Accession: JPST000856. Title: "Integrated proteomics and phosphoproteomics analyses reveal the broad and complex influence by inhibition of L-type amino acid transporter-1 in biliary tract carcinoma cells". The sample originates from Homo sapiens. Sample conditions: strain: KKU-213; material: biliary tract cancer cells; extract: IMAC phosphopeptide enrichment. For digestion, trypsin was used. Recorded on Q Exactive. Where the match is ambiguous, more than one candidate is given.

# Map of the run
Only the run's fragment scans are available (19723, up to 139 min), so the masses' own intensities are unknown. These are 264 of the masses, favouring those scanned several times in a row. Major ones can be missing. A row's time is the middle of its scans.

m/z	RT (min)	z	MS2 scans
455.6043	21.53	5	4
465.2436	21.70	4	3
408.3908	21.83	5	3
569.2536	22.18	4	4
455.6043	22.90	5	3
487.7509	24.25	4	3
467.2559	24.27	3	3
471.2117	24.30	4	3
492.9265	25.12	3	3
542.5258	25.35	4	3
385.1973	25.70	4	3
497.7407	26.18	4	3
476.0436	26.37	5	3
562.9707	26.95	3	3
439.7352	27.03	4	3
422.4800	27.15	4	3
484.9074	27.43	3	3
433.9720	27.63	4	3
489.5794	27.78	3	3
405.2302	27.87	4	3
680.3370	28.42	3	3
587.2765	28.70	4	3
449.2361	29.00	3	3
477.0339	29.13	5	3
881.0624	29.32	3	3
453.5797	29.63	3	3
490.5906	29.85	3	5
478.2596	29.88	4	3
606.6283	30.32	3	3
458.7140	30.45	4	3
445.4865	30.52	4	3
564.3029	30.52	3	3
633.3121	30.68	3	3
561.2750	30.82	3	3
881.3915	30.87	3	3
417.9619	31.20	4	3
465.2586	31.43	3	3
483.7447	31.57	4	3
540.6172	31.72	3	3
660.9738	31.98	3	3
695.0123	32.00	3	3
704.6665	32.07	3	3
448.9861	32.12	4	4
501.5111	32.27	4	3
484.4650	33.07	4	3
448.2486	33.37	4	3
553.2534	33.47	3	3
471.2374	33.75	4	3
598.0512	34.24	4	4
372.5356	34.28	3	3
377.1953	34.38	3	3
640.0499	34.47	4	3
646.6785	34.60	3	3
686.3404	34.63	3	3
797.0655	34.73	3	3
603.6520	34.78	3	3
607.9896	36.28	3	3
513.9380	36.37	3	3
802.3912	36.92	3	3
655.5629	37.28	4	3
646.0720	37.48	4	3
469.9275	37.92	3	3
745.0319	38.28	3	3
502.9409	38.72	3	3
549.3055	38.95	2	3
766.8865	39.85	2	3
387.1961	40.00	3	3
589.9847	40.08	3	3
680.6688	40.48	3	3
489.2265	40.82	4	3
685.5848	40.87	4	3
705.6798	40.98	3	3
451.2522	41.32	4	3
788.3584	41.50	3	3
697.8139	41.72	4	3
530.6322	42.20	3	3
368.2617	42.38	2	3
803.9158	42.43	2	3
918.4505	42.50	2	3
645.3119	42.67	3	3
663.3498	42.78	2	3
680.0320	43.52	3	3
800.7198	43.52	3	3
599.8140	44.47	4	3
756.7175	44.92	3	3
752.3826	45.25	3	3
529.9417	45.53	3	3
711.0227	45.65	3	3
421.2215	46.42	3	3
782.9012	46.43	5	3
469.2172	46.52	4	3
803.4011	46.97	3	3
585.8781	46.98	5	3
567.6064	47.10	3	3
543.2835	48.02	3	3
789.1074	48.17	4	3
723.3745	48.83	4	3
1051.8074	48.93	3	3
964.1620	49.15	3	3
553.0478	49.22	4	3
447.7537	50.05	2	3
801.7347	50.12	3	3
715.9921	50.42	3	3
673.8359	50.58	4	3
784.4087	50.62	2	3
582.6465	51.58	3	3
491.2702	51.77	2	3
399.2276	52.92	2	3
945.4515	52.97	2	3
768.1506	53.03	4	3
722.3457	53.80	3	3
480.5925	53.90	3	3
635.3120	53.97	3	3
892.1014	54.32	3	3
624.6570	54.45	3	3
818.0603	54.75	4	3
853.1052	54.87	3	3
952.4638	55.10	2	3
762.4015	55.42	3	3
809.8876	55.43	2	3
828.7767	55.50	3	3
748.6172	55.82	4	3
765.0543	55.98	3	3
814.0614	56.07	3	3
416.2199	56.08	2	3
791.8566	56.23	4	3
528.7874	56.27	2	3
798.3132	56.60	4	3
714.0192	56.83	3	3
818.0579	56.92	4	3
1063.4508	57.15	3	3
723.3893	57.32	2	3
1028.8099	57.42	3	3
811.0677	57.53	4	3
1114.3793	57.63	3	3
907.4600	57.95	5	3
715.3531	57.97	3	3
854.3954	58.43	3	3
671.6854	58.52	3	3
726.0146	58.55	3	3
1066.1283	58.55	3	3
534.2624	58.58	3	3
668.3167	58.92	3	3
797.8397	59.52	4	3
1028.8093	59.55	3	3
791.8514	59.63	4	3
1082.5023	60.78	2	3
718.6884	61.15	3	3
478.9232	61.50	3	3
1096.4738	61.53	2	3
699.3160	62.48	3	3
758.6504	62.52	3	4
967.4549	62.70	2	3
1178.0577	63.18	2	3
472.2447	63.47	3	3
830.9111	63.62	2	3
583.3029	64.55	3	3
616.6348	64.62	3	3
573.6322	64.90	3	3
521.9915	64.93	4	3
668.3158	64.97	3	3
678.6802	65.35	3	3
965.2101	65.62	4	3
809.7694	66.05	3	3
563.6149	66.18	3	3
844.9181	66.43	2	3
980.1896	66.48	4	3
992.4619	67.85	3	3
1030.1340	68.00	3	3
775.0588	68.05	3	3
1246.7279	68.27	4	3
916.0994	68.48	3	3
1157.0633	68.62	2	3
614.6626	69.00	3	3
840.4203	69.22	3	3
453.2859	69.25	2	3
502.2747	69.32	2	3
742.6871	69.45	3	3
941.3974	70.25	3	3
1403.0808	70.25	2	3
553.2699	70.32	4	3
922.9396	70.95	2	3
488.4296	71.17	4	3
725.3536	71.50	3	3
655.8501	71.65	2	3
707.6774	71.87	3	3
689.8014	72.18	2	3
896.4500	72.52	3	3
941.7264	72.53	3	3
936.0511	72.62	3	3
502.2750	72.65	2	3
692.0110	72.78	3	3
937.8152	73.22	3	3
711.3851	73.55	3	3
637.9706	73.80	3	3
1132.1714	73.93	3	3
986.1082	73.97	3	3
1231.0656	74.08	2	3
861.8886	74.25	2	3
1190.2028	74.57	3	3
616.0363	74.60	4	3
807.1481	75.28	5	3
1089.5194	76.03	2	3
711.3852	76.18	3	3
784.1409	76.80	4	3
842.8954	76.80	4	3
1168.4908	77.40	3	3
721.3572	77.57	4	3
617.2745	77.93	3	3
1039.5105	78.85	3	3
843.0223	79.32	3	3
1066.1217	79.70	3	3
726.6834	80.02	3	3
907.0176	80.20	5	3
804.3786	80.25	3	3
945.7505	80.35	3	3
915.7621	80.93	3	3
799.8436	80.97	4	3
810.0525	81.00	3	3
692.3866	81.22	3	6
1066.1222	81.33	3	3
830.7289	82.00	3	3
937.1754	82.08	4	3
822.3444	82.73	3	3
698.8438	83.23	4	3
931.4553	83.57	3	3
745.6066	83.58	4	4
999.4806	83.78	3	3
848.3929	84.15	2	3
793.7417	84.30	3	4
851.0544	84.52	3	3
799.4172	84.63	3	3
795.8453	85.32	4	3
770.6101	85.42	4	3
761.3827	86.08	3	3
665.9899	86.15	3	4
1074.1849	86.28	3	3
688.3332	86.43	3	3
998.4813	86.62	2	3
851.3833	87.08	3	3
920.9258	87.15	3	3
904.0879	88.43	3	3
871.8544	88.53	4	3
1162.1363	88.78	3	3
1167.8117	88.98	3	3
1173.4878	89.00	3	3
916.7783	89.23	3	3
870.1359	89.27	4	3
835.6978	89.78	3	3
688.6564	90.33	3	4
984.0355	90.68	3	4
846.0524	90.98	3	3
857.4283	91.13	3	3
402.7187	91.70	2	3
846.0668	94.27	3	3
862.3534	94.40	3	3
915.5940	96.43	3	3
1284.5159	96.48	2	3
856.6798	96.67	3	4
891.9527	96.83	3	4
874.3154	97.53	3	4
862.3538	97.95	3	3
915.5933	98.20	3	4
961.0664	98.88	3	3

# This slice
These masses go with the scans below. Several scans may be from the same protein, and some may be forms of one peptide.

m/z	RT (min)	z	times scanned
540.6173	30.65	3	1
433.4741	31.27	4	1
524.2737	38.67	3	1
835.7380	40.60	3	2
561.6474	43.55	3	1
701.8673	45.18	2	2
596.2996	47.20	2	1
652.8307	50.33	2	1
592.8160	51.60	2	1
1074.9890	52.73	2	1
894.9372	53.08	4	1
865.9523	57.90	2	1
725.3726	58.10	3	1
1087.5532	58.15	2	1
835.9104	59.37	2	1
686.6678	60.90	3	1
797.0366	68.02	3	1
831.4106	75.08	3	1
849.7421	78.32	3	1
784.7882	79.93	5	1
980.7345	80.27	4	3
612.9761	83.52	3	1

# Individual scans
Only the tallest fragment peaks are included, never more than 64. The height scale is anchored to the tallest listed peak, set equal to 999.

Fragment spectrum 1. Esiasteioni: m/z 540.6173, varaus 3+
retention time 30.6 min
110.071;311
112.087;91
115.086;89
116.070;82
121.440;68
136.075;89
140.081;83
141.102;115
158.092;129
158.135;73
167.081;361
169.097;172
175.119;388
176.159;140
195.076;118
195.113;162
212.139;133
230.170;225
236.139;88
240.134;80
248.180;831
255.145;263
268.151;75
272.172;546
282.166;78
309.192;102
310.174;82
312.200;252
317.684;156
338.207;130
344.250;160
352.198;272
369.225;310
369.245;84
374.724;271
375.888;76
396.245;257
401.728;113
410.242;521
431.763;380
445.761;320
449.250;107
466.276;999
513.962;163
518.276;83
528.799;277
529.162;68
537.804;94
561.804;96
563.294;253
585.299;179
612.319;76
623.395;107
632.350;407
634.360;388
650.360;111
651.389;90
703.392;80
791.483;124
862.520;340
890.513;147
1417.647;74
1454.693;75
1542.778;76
Peptide call: (tmt)-RHGAPAAPS(ph)PPPR
Assignment confidence: 99%
Marked peaks:
175.119  y1 +R
272.172  y2 +P
369.225  y3 +P
466.276  y4 +P
651.389  b4
374.724  b5(2+) +P
410.242  b6(2+) +A
890.513  b7 +A
445.761  b7(2+)
158.092  y1-NH3
255.145  y2-NH3
352.198  y3-NH3
449.250  y4-NH3
268.151  y5-H3PO4(2+)
632.350  y6-H3PO4
703.392  y7-H3PO4
282.166  b3-NH3(2+)
634.360  b4-NH3
317.684  b4-NH3(2+)
401.728  b6-NH3(2+)
528.799  b9-H3PO4(2+)
623.395  a4
862.520  a7
141.102  int. AP-CO
169.097  int. AP
195.113  int. PP
240.134  int. APA
110.071  imm H
112.087  imm R-NH3
230.170  intact tag

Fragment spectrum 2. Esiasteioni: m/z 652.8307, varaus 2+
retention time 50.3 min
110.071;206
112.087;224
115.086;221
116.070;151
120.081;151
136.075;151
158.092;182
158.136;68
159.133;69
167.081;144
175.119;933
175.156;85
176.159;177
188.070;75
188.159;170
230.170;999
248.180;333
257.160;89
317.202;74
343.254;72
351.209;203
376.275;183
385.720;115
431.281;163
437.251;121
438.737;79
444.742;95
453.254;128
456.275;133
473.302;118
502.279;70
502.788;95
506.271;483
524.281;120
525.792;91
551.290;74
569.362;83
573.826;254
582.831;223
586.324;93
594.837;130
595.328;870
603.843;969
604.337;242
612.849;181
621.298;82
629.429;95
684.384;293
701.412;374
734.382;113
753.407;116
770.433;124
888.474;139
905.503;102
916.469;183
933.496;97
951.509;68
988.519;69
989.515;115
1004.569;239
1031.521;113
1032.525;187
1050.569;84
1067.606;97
Peptide call: (tmt)-SRLDS(ph)YVR
Assignment confidence: 99%
Marked peaks:
175.119  y1 +R
437.251  y3 +YV
317.202  b1 +(tmt)-S
473.302  b2 +R
701.412  b4 +LD
351.209  b4(2+)
158.092  y1-NH3
257.160  y2-NH3
506.271  y4-H3PO4
621.298  y5-H3PO4
734.382  y6-H3PO4
456.275  b2-NH3
569.362  b3-NH3
684.384  b4-NH3
770.433  b5-H3PO4
385.720  b5-H3PO4(2+)
933.496  b6-H3PO4
603.843  prec-H3PO4(2+)
112.087  imm R-NH3
136.075  imm Y
230.170  intact tag

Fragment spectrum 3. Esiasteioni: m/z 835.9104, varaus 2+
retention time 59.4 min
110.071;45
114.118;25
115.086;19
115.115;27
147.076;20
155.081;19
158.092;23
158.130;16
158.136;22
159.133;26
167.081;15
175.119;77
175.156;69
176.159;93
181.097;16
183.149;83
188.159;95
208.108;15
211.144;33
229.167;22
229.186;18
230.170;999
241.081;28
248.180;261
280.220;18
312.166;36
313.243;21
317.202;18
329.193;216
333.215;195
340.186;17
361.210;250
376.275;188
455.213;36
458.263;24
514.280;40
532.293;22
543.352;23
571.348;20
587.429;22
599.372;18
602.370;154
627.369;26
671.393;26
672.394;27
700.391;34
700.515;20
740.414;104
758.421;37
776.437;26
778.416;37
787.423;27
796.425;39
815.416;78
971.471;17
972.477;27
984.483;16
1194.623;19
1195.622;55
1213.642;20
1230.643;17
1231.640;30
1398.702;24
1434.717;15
Peptide call: (tmt)-MPIEDSS(ph)PEK(tmt)
Assignment confidence: 90%
Not ruled out: (tmt)-MPIEDS(ph)SPEK(tmt) 10%
Marked peaks (best match):
376.275  y1 +K(tmt)
602.370  y3 +PE
361.210  b1 +(tmt)-M
458.263  b2 +P
571.348  b3 +I
700.391  b4 +E
815.416  b5 +D
671.393  y4-H3PO4
758.421  y5-H3PO4
971.471  b7-H3PO4
333.215  a1
543.352  a3
672.394  a4
787.423  a5
340.186  int. PIE
455.213  int. PIED
230.170  intact tag

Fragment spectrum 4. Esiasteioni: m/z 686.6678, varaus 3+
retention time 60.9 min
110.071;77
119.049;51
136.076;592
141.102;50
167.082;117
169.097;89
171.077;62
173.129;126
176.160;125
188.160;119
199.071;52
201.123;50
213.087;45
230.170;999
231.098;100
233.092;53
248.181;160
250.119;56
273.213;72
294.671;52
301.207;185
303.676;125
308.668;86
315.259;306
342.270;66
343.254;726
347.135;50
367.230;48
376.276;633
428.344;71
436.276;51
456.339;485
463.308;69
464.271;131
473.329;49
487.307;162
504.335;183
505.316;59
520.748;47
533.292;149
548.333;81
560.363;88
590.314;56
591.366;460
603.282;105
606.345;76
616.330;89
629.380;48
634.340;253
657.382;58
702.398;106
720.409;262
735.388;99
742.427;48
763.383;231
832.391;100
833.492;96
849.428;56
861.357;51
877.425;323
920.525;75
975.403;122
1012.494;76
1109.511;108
Peptide call: (tmt)-AYS(ph)TENYSLESQK(tmt)
Assignment confidence: 85%
Not ruled out: (tmt)-AYST(ph)ENYSLESQK(tmt) 10%
Marked peaks (best match):
376.276  y1 +K(tmt)
504.335  y2 +Q
591.366  y3 +S
720.409  y4 +E
833.492  y5 +L
920.525  y6 +S
301.207  b1 +(tmt)-A
464.271  b2 +Y
861.357  b5 +S(ph)TE
975.403  b6 +N
487.307  y2-NH3
702.398  y4-H2O
590.314  y8-H2O(2+)
533.292  b3-H3PO4
634.340  b4-H3PO4
763.383  b5-H3PO4
877.425  b6-H3PO4
273.213  a1
436.276  a2
173.129  int. SL-CO
201.123  int. SL
213.087  int. TE-H2O
231.098  int. TE
136.076  imm Y
230.170  intact tag

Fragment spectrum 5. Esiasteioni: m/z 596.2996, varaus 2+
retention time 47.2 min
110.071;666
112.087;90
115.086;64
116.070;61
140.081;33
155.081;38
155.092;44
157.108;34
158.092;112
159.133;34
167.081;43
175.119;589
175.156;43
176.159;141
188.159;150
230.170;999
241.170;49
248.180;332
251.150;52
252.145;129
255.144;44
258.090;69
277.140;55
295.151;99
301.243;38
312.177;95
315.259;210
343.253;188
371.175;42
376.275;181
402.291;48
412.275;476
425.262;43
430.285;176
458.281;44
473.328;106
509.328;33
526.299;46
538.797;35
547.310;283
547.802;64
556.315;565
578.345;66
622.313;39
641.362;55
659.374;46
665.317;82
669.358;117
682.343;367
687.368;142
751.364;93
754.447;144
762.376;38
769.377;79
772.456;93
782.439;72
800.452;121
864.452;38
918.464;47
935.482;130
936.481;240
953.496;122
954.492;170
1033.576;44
Peptide call: (tmt)-LS(ph)PC(cam)LHR
Assignment confidence: 99%
Marked peaks:
175.119  y1 +R
312.177  y2 +H
425.262  y3 +L
682.343  y5 +PC(cam)
343.253  b1 +(tmt)-L
157.108  y1-H2O
158.092  y1-NH3
295.151  y2-NH3
665.317  y5-NH3
751.364  y6-H3PO4
412.275  b2-H3PO4
509.328  b3-H3PO4
669.358  b4-H3PO4
782.439  b5-H3PO4
315.259  a1
547.310  prec-H3PO4(2+)
371.175  int. PC(cam)L
110.071  imm H
112.087  imm R-NH3
230.170  intact tag

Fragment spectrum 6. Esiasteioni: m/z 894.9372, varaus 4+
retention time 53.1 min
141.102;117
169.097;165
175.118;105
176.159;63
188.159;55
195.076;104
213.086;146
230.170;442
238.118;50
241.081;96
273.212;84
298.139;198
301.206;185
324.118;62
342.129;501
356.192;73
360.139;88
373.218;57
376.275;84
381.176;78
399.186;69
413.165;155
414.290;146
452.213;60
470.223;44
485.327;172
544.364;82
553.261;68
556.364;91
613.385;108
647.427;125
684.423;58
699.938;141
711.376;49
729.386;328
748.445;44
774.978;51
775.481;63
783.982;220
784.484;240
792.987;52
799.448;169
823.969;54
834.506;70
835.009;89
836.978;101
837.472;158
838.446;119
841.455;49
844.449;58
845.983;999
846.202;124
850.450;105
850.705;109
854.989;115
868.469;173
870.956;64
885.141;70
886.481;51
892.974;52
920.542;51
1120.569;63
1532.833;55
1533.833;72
Peptide call: (tmt)-ALAAGADSPK(tmt)TEEARPS(ph)PAPGPGT(ph)PTGTPTR
Assignment confidence: 40%
Not ruled out: (tmt)-ALAAGADSPK(tmt)T(ph)EEARPSPAPGPGT(ph)PTGTPTR 25%; (tmt)-ALAAGADS(ph)PK(tmt)TEEARPSPAPGPGT(ph)PTGTPTR 15%
Marked peaks (best match):
175.118  y1 +R
373.218  y3 +PT
729.386  y7
301.206  b1 +(tmt)-A
414.290  b2 +L
485.327  b3 +A
556.364  b4 +A
613.385  b5 +G
684.423  b6 +A
799.448  b7 +D
886.481  b8 +S
356.192  y3-NH3
711.376  y7-H2O
1120.569  y12-H3PO4
868.469  b8-H2O
841.455  b13-H2O(2+)
273.212  a1
342.129  int. TEE-H2O
360.139  int. TEE
230.170  intact tag

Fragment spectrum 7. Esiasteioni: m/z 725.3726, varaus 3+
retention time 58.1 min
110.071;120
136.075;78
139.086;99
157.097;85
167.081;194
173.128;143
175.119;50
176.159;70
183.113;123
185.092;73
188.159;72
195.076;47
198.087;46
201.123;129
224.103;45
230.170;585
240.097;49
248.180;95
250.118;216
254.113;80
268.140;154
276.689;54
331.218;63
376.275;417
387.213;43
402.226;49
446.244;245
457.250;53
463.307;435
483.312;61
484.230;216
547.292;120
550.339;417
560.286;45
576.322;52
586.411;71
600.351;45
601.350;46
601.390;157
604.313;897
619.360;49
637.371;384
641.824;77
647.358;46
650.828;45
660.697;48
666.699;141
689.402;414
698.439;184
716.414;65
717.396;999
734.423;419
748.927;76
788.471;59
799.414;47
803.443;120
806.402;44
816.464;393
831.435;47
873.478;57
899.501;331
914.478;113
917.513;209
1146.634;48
Peptide call: (tmt)-TDTGIVTVEQS(ph)PSSSK(tmt)
Assignment confidence: 99%
Marked peaks:
376.275  y1 +K(tmt)
463.307  y2 +S
550.339  y3 +S
637.371  y4 +S
734.423  y5 +P
331.218  b1 +(tmt)-T
446.244  b2 +D
547.292  b3 +T
604.313  b4 +G
717.396  b5 +I
816.464  b6 +V
917.513  b7 +T
619.360  y4-H2O
716.414  y5-H2O
803.443  y6-H3PO4
402.226  y6-H3PO4(2+)
899.501  b7-H2O
576.322  a4
689.402  a5
788.471  a6
157.097  int. PS-CO
167.081  int. PS-H2O
173.128  int. VT-CO
183.113  int. VT-H2O
185.092  int. PS
201.123  int. VT
230.170  intact tag

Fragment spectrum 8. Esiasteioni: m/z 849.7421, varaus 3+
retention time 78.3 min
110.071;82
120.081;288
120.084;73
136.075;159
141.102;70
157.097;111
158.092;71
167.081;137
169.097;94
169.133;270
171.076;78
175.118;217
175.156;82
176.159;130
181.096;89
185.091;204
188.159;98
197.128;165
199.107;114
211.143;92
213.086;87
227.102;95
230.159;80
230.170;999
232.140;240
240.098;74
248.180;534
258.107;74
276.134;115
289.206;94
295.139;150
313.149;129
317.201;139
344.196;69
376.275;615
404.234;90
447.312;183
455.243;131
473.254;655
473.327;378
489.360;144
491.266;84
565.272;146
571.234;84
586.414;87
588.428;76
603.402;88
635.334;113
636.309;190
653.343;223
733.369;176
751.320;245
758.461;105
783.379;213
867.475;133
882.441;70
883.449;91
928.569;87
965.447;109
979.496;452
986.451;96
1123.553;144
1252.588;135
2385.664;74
Peptide call: (tmt)-SSS(ph)PTLTPSQEGSPVFAGFEGR
Assignment confidence: 85%
Marked peaks:
175.118  y1 +R
232.140  y2 +G
181.096  y3(2+) +E
565.272  y5 +GF
636.309  y6 +A
783.379  y7 +F
882.441  y8 +V
979.496  y9 +P
1123.553  y11 +GS
1252.588  y12 +E
317.201  b1 +(tmt)-S
404.234  b2 +S
571.234  b3 +S(ph)
158.092  y1-NH3
473.254  b3-H3PO4
751.320  b5-H2O
965.447  b7-H2O
289.206  a1
276.134  int. FAG
295.139  int. PSQ-H2O
313.149  int. PSQ
344.196  int. PVF
120.081  imm F
230.170  intact tag

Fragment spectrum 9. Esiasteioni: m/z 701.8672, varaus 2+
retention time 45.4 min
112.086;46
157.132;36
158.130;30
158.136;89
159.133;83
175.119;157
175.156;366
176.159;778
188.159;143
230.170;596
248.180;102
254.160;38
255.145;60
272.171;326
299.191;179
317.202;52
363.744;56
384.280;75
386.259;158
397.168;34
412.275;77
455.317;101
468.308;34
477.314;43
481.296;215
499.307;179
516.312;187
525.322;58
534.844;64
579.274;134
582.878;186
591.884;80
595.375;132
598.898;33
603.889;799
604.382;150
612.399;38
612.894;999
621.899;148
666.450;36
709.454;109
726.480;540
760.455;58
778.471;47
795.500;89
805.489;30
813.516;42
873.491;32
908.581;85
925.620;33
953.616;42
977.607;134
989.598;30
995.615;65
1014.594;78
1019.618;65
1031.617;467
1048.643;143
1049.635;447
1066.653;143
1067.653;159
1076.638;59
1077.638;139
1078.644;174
Peptide call: (tmt)-S(ph)LS(ph)PK(tmt)PR
Assignment confidence: 99%
Marked peaks:
175.119  y1 +R
272.171  y2 +P
726.480  y4 +PK(tmt)
363.744  y4(2+)
397.168  b1 +(tmt)-S(ph)
254.160  y2-H2O
255.145  y2-NH3
612.399  y3-NH3
709.454  y4-NH3
795.500  y5-H3PO4
908.581  y6-H3PO4
412.275  b2-H3PO4
579.274  b3-H3PO4
112.086  imm R-NH3
230.170  intact tag

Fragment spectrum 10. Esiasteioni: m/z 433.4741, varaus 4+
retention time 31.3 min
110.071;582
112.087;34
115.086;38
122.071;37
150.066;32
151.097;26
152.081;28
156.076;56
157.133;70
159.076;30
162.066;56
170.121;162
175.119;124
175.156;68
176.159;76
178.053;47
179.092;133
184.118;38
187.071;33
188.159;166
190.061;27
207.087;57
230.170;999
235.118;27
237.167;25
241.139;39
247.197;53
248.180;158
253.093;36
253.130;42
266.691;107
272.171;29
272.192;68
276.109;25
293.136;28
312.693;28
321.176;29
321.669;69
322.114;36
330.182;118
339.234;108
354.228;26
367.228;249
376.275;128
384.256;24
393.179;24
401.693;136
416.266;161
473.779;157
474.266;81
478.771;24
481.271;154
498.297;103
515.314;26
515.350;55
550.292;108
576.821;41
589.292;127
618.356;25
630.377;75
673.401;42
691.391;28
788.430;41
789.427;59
Peptide call: (tmt)-HNS(ph)HDALDRK(tmt)
Assignment confidence: 99%
Marked peaks:
376.275  y1 +K(tmt)
266.691  y2(2+) +R
416.266  y5(2+) +ALD
473.779  y6(2+) +D
367.228  b1 +(tmt)-H
184.118  b1(2+)
481.271  b2 +N
241.139  b2(2+)
515.350  y2-NH3
630.377  y3-NH3
576.821  y8-H3PO4(2+)
550.292  b3-H3PO4
401.693  b5-H3PO4(2+)
339.234  a1
110.071  imm H
112.087  imm R-NH3
230.170  intact tag

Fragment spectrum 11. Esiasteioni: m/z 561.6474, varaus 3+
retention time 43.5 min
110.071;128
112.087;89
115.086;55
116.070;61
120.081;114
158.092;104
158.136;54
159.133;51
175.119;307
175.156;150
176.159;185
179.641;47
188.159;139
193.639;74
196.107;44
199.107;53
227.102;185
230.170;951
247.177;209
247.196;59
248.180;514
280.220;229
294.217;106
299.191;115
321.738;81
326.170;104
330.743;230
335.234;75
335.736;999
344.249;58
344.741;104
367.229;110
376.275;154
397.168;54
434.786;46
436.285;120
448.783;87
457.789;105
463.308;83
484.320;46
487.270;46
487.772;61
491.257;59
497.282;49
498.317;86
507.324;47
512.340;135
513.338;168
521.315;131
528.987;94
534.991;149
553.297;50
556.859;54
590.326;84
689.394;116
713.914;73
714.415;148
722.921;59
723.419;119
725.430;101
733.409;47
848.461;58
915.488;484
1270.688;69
Peptide call: (tmt)-K(tmt)T(ph)PEVVQSTR
Assignment confidence: 99%
Marked peaks:
175.119  y1 +R
491.257  y4 +QST
590.326  y5 +V
689.394  y6 +V
915.488  y8 +PE
294.217  b1(2+) +(tmt)-K(tmt)
158.092  y1-NH3
335.736  b2-H3PO4(2+)
848.461  b3-NH3
448.783  b4-H3PO4(2+)
498.317  b5-H3PO4(2+)
528.987  prec-H3PO4(3+)
326.170  int. PEV
553.297  int. PEVVQ
112.087  imm R-NH3
230.170  intact tag

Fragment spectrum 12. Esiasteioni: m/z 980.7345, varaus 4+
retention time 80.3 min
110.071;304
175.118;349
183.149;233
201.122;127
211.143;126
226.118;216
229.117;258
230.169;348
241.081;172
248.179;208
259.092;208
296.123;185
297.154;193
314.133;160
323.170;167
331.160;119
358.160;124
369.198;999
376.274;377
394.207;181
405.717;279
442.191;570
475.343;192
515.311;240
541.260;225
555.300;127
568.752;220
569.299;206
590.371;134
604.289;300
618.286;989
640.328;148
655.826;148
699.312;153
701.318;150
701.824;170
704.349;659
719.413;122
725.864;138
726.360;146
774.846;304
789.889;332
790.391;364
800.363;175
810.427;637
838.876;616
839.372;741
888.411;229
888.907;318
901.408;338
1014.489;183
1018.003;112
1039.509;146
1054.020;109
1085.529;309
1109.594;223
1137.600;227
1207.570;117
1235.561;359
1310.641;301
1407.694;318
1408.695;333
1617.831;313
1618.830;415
Peptide call: (tmt)-ERPES(ph)PMVPSEQVVEEAVPLPPQALTTSQDGHR
Assignment confidence: 99%
Marked peaks:
175.118  y1 +R
369.198  y3 +GH
699.312  y6 +SQD
800.363  y7 +T
901.408  y8 +T
1014.489  y9 +L
1085.529  y10 +A
1310.641  y12 +PQ
655.826  y12(2+)
1407.694  y13 +P
704.349  y13(2+)
1617.831  y15 +PL
515.311  b2 +(tmt)-ER
568.752  b7(2+)
1235.561  b8 +V
618.286  b8(2+)
774.846  b11(2+) +PSE
838.876  b12(2+) +Q
888.411  b13(2+) +V
810.427  b5-H3PO4
405.717  b5-H3PO4(2+)
569.299  b8-H3PO4(2+)
701.318  b10-H2O(2+)
725.864  b11-H3PO4(2+)
789.889  b12-H3PO4(2+)
1018.003  b16-H3PO4(2+)
1207.570  a8
183.149  int. PL-CO
201.122  int. VE-CO
211.143  int. PL
226.118  int. PQ
229.117  int. VE
241.081  int. EE-H2O
259.092  int. EE
296.123  int. PSE-H2O
297.154  int. PQA
314.133  int. PSE
323.170  int. PPQ
358.160  int. VEE
394.207  int. PPQA
442.191  int. PSEQ
541.260  int. PSEQV
640.328  int. PSEQVV
110.071  imm H
230.169  intact tag
701.824  b10-H2O(2+) iso1
726.360  b11-H3PO4(2+) iso1
790.391  b12-H3PO4(2+) iso1
839.372  b12(2+) iso1
888.907  b13(2+) iso1
1408.695  y13 iso1
1618.830  y15 iso1

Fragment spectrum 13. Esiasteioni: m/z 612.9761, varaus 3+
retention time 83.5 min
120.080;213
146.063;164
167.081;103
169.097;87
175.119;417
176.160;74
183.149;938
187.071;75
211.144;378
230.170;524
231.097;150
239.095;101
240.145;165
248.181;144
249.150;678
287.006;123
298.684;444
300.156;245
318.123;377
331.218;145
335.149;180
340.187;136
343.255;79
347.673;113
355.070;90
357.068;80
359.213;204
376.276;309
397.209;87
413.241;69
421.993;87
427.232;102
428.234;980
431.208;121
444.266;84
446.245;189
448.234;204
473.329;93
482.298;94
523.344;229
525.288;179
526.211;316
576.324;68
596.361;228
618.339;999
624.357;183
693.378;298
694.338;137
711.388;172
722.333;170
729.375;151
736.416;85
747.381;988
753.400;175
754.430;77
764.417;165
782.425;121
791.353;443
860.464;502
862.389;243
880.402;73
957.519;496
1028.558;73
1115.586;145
Peptide call: (tmt)-ES(ph)PVSAPLEGLIC(cam)R
Assignment confidence: 99%
Marked peaks:
175.119  y1 +R
335.149  y2 +C(cam)
448.234  y3 +I
618.339  y5 +GL
747.381  y6 +E
860.464  y7 +L
957.519  y8 +P
1028.558  y9 +A
1115.586  y10 +S
359.213  b1 +(tmt)-E
526.211  b2 +S(ph)
722.333  b4 +PV
880.402  b6 +SA
318.123  y2-NH3
431.208  y3-NH3
729.375  y6-H2O
428.234  b2-H3PO4
525.288  b3-H3PO4
624.357  b4-H3PO4
711.388  b5-H3PO4
791.353  b5-H2O
782.425  b6-H3PO4
862.389  b6-H2O
331.218  a1
694.338  a4
169.097  int. AP
183.149  int. PL-CO
187.071  int. EG
211.144  int. PL
300.156  int. LEG
340.187  int. PLE
397.209  int. PLEG
413.241  int. LEGL
230.170  intact tag

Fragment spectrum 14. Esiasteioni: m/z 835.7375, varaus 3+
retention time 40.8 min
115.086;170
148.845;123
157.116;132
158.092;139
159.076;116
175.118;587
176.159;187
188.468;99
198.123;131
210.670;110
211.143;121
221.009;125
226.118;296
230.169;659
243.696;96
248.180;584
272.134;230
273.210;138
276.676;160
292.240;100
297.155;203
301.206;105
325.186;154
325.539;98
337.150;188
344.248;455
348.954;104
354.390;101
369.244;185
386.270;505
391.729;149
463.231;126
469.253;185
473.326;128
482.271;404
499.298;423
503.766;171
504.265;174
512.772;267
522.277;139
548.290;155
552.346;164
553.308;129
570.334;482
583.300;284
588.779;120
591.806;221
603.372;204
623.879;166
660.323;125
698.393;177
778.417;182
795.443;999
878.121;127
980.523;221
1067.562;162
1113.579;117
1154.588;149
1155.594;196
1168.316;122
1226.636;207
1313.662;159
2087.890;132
Peptide call: (tmt)-RPS(ph)QEQSASASSGQPQAPLNR
Assignment confidence: 95%
Marked peaks:
175.118  y1 +R
499.298  y4 +PLN
570.334  y5 +A
698.393  y6 +Q
795.443  y7 +P
980.523  y9 +GQ
1067.562  y10 +S
1154.588  y11 +S
386.270  b1 +(tmt)-R
158.092  y1-NH3
272.134  y2-NH3
482.271  y4-NH3
553.308  y5-NH3
778.417  y7-NH3
552.346  b3-H3PO4
276.676  b3-H3PO4(2+)
469.253  b6-H3PO4(2+)
512.772  b7-H3PO4(2+)
548.290  b8-H3PO4(2+)
591.806  b9-H3PO4(2+)
159.076  int. SA
198.123  int. QP-CO
211.143  int. PL
226.118  int. QP
297.155  int. PQA
325.186  int. PLN
230.169  intact tag
1155.594  y11 iso1

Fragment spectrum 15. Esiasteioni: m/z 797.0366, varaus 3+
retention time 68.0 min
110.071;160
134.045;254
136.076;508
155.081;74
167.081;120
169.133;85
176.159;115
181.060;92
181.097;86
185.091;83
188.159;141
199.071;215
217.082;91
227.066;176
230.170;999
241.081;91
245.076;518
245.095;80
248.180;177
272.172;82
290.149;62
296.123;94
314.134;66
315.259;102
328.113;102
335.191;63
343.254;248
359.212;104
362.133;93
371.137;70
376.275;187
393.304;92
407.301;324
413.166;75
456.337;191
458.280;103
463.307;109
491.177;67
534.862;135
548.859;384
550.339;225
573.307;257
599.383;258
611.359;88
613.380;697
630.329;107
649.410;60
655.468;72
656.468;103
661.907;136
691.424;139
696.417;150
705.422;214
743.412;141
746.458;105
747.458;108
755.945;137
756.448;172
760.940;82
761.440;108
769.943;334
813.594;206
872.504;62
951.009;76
Peptide call: (tmt)-LLK(tmt)PGEEPSEY(ph)TDEED
Assignment confidence: 40%
Not ruled out: (tmt)-LLK(tmt)PGEEPSEYT(ph)DEED 30%; (tmt)-LLK(tmt)PGEEPS(ph)EYTDEED 25%
Marked peaks (best match):
134.045  y1 +D
343.254  b1 +(tmt)-L
456.337  b2 +L
813.594  b3 +K(tmt)
407.301  b3(2+)
548.859  b6(2+) +PGE
613.380  b7(2+) +E
661.907  b8(2+) +P
705.422  b9(2+) +S
769.943  b10(2+) +E
245.076  y2-H2O
696.417  b9-H2O(2+)
760.940  b10-H2O(2+)
315.259  a1
155.081  int. PG
167.081  int. PS-H2O
185.091  int. PS
199.071  int. SE-H2O
217.082  int. SE
296.123  int. EPS-H2O
314.134  int. EPS
413.166  int. PGEE
136.076  imm Y
230.170  intact tag
761.440  b10-H2O(2+) iso1

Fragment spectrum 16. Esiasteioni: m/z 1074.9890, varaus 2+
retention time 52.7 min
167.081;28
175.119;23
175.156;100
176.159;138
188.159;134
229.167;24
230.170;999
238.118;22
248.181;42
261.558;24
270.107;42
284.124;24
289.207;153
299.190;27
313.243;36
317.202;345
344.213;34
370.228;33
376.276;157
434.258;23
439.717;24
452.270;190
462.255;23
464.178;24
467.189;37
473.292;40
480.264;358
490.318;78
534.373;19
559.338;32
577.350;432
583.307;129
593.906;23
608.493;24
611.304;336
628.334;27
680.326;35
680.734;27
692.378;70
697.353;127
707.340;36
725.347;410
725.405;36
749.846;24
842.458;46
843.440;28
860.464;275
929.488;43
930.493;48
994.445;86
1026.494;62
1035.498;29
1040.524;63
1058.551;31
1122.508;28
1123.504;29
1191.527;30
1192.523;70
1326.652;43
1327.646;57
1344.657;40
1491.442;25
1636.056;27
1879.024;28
Peptide call: (tmt)-SYMNPGDQS(ph)PADSNK(tmt)
Assignment confidence: 99%
Marked peaks:
376.276  y1 +K(tmt)
490.318  y2 +N
577.350  y3 +S
692.378  y4 +D
860.464  y6 +PA
317.202  b1 +(tmt)-S
480.264  b2 +Y
611.304  b3 +M
725.347  b4 +N
994.445  b7 +PGD
1122.508  b8 +Q
473.292  y2-NH3
559.338  y3-H2O
842.458  y6-H2O
843.440  y6-NH3
929.488  y7-H3PO4
1326.652  y11-H3PO4
462.255  b2-H2O
707.340  b4-H2O
1191.527  b9-H3PO4
289.207  a1
452.270  a2
583.307  a3
697.353  a4
270.107  int. PGD
284.124  int. PAD
230.170  intact tag
930.493  y7-H3PO4 iso1
1123.504  b8 iso1
1327.646  y11-H3PO4 iso1

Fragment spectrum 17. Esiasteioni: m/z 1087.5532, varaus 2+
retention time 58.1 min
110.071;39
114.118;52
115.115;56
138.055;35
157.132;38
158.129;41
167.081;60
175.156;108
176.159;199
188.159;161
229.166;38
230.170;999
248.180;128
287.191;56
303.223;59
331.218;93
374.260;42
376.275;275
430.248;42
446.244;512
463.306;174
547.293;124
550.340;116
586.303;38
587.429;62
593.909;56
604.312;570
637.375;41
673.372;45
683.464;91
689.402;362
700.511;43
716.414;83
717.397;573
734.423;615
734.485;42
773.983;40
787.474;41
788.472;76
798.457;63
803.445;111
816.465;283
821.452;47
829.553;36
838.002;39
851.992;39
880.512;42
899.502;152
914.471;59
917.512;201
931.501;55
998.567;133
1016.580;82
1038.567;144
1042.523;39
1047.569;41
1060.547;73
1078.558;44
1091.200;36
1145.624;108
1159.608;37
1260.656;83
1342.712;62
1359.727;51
Same neutral mass as scan 7, at another charge and at about the same time. Shared peaks include that scan's b5, b6, b7, y1, y2, y3, y4 and y5.
Peptide call: (tmt)-TDTGIVTVEQS(ph)PSSSK(tmt)
Assignment confidence: 99%
Marked peaks:
376.275  y1 +K(tmt)
463.306  y2 +S
550.340  y3 +S
637.375  y4 +S
734.423  y5 +P
331.218  b1 +(tmt)-T
446.244  b2 +D
547.293  b3 +T
604.312  b4 +G
717.397  b5 +I
816.465  b6 +V
917.512  b7 +T
1016.580  b8 +V
1145.624  b9 +E
716.414  y5-H2O
803.445  y6-H3PO4
931.501  y7-H3PO4
1060.547  y8-H3PO4
1159.608  y9-H3PO4
1260.656  y10-H3PO4
1359.727  y11-H3PO4
586.303  b4-H2O
798.457  b6-H2O
899.502  b7-H2O
998.567  b8-H2O
1342.712  b11-H3PO4
303.223  a1
689.402  a5
788.472  a6
1038.567  prec-H3PO4(2+)
230.170  intact tag

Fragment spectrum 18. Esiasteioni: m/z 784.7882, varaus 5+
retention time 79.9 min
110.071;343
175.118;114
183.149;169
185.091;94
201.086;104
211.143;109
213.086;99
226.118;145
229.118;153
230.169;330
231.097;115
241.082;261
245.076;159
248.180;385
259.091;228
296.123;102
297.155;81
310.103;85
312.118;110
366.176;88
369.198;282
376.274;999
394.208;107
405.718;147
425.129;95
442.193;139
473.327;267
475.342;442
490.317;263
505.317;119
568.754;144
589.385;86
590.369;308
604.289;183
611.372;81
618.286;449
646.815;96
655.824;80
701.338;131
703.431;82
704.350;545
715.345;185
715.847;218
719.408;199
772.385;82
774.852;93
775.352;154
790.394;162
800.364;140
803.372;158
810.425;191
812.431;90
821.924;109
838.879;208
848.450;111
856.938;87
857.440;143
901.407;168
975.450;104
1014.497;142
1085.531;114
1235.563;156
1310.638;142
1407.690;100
The same neutral mass as scan 12, at another charge and at about the same time. The peaks in common include that scan's y7, y8, y9, y10, y12, y12(2+), y13 and y13(2+).
Peptide call: (tmt)-ERPES(ph)PMVPSEQVVEEAVPLPPQALTTSQDGHR
Assignment confidence: 90%
Marked peaks:
175.118  y1 +R
369.198  y3 +GH
800.364  y7
901.407  y8 +T
1014.497  y9 +L
1085.531  y10 +A
1310.638  y12 +PQ
655.824  y12(2+)
1407.690  y13 +P
704.350  y13(2+)
568.754  b7(2+)
1235.563  b8 +V
618.286  b8(2+)
774.852  b11(2+) +PSE
838.879  b12(2+) +Q
646.815  y12-H2O(2+)
810.425  b5-H3PO4
405.718  b5-H3PO4(2+)
297.155  int. PQA
394.208  int. PPQA
442.193  int. PSEQ
110.071  imm H
230.169  intact tag
775.352  b11(2+) iso1

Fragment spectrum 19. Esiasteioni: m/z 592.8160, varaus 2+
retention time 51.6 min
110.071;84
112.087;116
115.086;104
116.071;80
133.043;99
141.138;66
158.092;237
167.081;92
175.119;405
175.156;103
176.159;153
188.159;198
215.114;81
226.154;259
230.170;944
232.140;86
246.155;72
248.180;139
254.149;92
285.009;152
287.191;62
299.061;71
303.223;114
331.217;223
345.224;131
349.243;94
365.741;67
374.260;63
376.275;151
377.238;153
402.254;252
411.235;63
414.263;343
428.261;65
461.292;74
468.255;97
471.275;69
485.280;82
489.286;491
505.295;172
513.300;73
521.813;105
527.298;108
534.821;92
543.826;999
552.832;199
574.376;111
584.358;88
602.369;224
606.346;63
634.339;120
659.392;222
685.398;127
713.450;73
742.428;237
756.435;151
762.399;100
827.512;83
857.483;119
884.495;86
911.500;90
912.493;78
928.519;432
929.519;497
Peptide call: (tmt)-TASIGT(ph)LGR
Assignment confidence: 99%
Marked peaks:
175.119  y1 +R
232.140  y2 +G
345.224  y3 +L
331.217  b1 +(tmt)-T
402.254  b2 +A
489.286  b3 +S
602.369  b4 +I
659.392  b5 +G
158.092  y1-NH3
215.114  y2-NH3
428.261  y4-H3PO4
485.280  y5-H3PO4
685.398  y7-H3PO4
756.435  y8-H3PO4
471.275  b3-H2O
584.358  b4-H2O
742.428  b6-H3PO4
303.223  a1
374.260  a2
461.292  a3
574.376  a4
543.826  prec-H3PO4(2+)
112.087  imm R-NH3
230.170  intact tag

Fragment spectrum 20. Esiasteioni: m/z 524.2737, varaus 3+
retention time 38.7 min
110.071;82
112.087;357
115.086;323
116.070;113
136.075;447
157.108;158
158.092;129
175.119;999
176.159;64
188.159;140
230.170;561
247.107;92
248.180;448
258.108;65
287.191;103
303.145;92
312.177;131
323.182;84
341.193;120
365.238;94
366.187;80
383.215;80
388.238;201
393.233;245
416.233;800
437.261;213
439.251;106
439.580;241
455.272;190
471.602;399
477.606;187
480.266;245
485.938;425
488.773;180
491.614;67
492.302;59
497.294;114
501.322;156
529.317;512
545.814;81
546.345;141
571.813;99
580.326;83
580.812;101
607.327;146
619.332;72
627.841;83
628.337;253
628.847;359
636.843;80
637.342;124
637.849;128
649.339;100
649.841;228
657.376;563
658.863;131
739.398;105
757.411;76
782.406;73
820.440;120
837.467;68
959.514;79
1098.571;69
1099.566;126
Peptide call: (tmt)-GELQYRPS(ph)RR
Assignment confidence: 99%
Marked peaks:
175.119  y1 +R
287.191  b1 +(tmt)-G
416.233  b2 +E
529.317  b3 +L
657.376  b4 +Q
820.440  b5 +Y
488.773  b6(2+) +R
157.108  y1-H2O
158.092  y1-NH3
497.294  y4-H3PO4
959.514  b6-NH3
480.266  b6-NH3(2+)
571.813  b8-H3PO4(2+)
388.238  a2
501.322  a3
491.614  prec-H3PO4(3+)
112.087  imm R-NH3
136.075  imm Y
230.170  intact tag

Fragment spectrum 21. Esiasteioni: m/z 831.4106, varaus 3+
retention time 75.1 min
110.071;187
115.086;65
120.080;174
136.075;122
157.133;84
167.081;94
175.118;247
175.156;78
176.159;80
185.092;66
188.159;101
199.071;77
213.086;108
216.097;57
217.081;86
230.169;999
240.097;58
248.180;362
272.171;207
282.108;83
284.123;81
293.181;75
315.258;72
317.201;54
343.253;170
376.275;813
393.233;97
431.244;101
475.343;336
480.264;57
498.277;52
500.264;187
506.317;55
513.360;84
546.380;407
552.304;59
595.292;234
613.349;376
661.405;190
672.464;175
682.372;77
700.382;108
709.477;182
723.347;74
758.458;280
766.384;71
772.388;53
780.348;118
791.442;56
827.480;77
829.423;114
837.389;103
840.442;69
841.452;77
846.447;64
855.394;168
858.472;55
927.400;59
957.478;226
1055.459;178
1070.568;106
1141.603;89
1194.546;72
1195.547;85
Peptide call: (tmt)-SNS(ph)LSEQLAINTS(ph)PDAVK(tmt)
Assignment confidence: 90%
Not ruled out: (tmt)-SNS(ph)LSEQLAINT(ph)SPDAVK(tmt) 5%
Marked peaks (best match):
376.275  y1 +K(tmt)
475.343  y2 +V
546.380  y3 +A
661.405  y4 +D
758.458  y5 +P
317.201  b1 +(tmt)-S
431.244  b2 +N
927.400  b6
1055.459  b7 +Q
827.480  y6-H3PO4
500.264  b3-H3PO4
613.349  b4-H3PO4
700.382  b5-H3PO4
780.348  b5-H2O
829.423  b6-H3PO4
957.478  b7-H3PO4
1070.568  b8-H3PO4
1141.603  b9-H3PO4
284.123  int. PDA
230.169  intact tag

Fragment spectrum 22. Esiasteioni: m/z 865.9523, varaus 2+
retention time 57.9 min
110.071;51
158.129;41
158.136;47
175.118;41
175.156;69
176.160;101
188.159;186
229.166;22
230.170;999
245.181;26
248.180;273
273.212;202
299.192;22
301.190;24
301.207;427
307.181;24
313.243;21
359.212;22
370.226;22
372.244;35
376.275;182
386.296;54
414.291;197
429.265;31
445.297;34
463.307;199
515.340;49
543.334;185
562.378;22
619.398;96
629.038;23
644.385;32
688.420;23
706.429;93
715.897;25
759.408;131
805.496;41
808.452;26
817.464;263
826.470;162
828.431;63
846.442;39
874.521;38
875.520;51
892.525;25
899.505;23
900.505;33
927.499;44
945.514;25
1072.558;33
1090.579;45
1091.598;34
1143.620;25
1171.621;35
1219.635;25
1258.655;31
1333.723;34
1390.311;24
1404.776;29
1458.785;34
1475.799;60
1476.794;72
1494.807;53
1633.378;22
Peptide call: (tmt)-ALETDS(ph)VSGVSK(tmt)
Assignment confidence: 95%
Marked peaks:
376.275  y1 +K(tmt)
463.307  y2 +S
562.378  y3 +V
619.398  y4 +G
706.429  y5 +S
805.496  y6 +V
301.207  b1 +(tmt)-A
414.291  b2 +L
543.334  b3 +E
644.385  b4 +T
759.408  b5 +D
445.297  y2-H2O
688.420  y5-H2O
874.521  y7-H3PO4
1219.635  y10-H3PO4
828.431  b6-H3PO4
927.499  b7-H3PO4
273.212  a1
386.296  a2
515.340  a3
230.170  intact tag

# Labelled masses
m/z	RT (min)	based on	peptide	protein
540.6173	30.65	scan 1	(tmt)-RHGAPAAPS(ph)PPPR	TBC1D10B
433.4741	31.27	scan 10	(tmt)-HNS(ph)HDALDRK(tmt)	SCEL
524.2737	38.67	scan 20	(tmt)-GELQYRPS(ph)RR	TBC1D10B
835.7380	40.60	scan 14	(tmt)-RPS(ph)QEQSASASSGQPQAPLNR	FKBP15
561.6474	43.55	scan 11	(tmt)-K(tmt)T(ph)PEVVQSTR	NCOR1
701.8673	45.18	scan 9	(tmt)-S(ph)LS(ph)PK(tmt)PR	PRP4K
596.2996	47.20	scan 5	(tmt)-LS(ph)PC(cam)LHR	FAM117A
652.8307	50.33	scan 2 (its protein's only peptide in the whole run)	(tmt)-SRLDS(ph)YVR	TRAPPC1 (rests on one peptide)
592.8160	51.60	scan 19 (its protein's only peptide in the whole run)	(tmt)-TASIGT(ph)LGR	NEO1 (rests on one peptide)
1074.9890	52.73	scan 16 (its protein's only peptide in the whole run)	(tmt)-SYMNPGDQS(ph)PADSNK(tmt)	TFAP2C (rests on one peptide)
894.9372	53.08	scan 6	(tmt)-ALAAGADSPK(tmt)TEEARPS(ph)PAPGPGT(ph)PTGTPTR (only a guess)	TBC1D10B, if the peptide is right
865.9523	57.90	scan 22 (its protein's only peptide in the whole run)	(tmt)-ALETDS(ph)VSGVSK(tmt)	SUZ12 (rests on one peptide)
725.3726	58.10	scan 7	(tmt)-TDTGIVTVEQS(ph)PSSSK(tmt)	BOD1L1
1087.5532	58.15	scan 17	(tmt)-TDTGIVTVEQS(ph)PSSSK(tmt)	BOD1L1
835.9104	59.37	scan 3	(tmt)-MPIEDSS(ph)PEK(tmt) (site uncertain)	NCOR1
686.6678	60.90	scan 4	(tmt)-AYS(ph)TENYSLESQK(tmt) (site uncertain)	FGD6
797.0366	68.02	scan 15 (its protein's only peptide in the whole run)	(tmt)-LLK(tmt)PGEEPSEY(ph)TDEED (site uncertain)	PGRMC2 (rests on one peptide)
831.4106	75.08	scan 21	(tmt)-SNS(ph)LSEQLAINTS(ph)PDAVK(tmt) (site uncertain)	FKBP15
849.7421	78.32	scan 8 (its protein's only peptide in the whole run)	(tmt)-SSS(ph)PTLTPSQEGSPVFAGFEGR	MSL3B (rests on one peptide)
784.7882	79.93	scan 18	(tmt)-ERPES(ph)PMVPSEQVVEEAVPLPPQALTTSQDGHR	FKBP15
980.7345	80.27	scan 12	(tmt)-ERPES(ph)PMVPSEQVVEEAVPLPPQALTTSQDGHR	FKBP15
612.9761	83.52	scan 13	(tmt)-ES(ph)PVSAPLEGLIC(cam)R	NCOR1

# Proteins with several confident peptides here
- Scans 1 and 20: 2 peptides of TBC1 domain family member 10B (TBC1D10B, Q4KMP7). These scans cover residues 14-26 and 626-635 of its 808 residues. Scan 6 may belong here too.
- Scans 3, 11 and 13: 3 peptides of Nuclear receptor corepressor 1 (NCOR1, O75376). These scans cover residues 1190-1199, 1262-1275 and 1366-1375 of its 2440 residues.
- Scans 12, 14, 18 and 21: 3 peptides of FK506-binding protein 15 (FKBP15, Q5T1M5). These scans cover residues 344-361 and 954-1007 of its 1219 residues.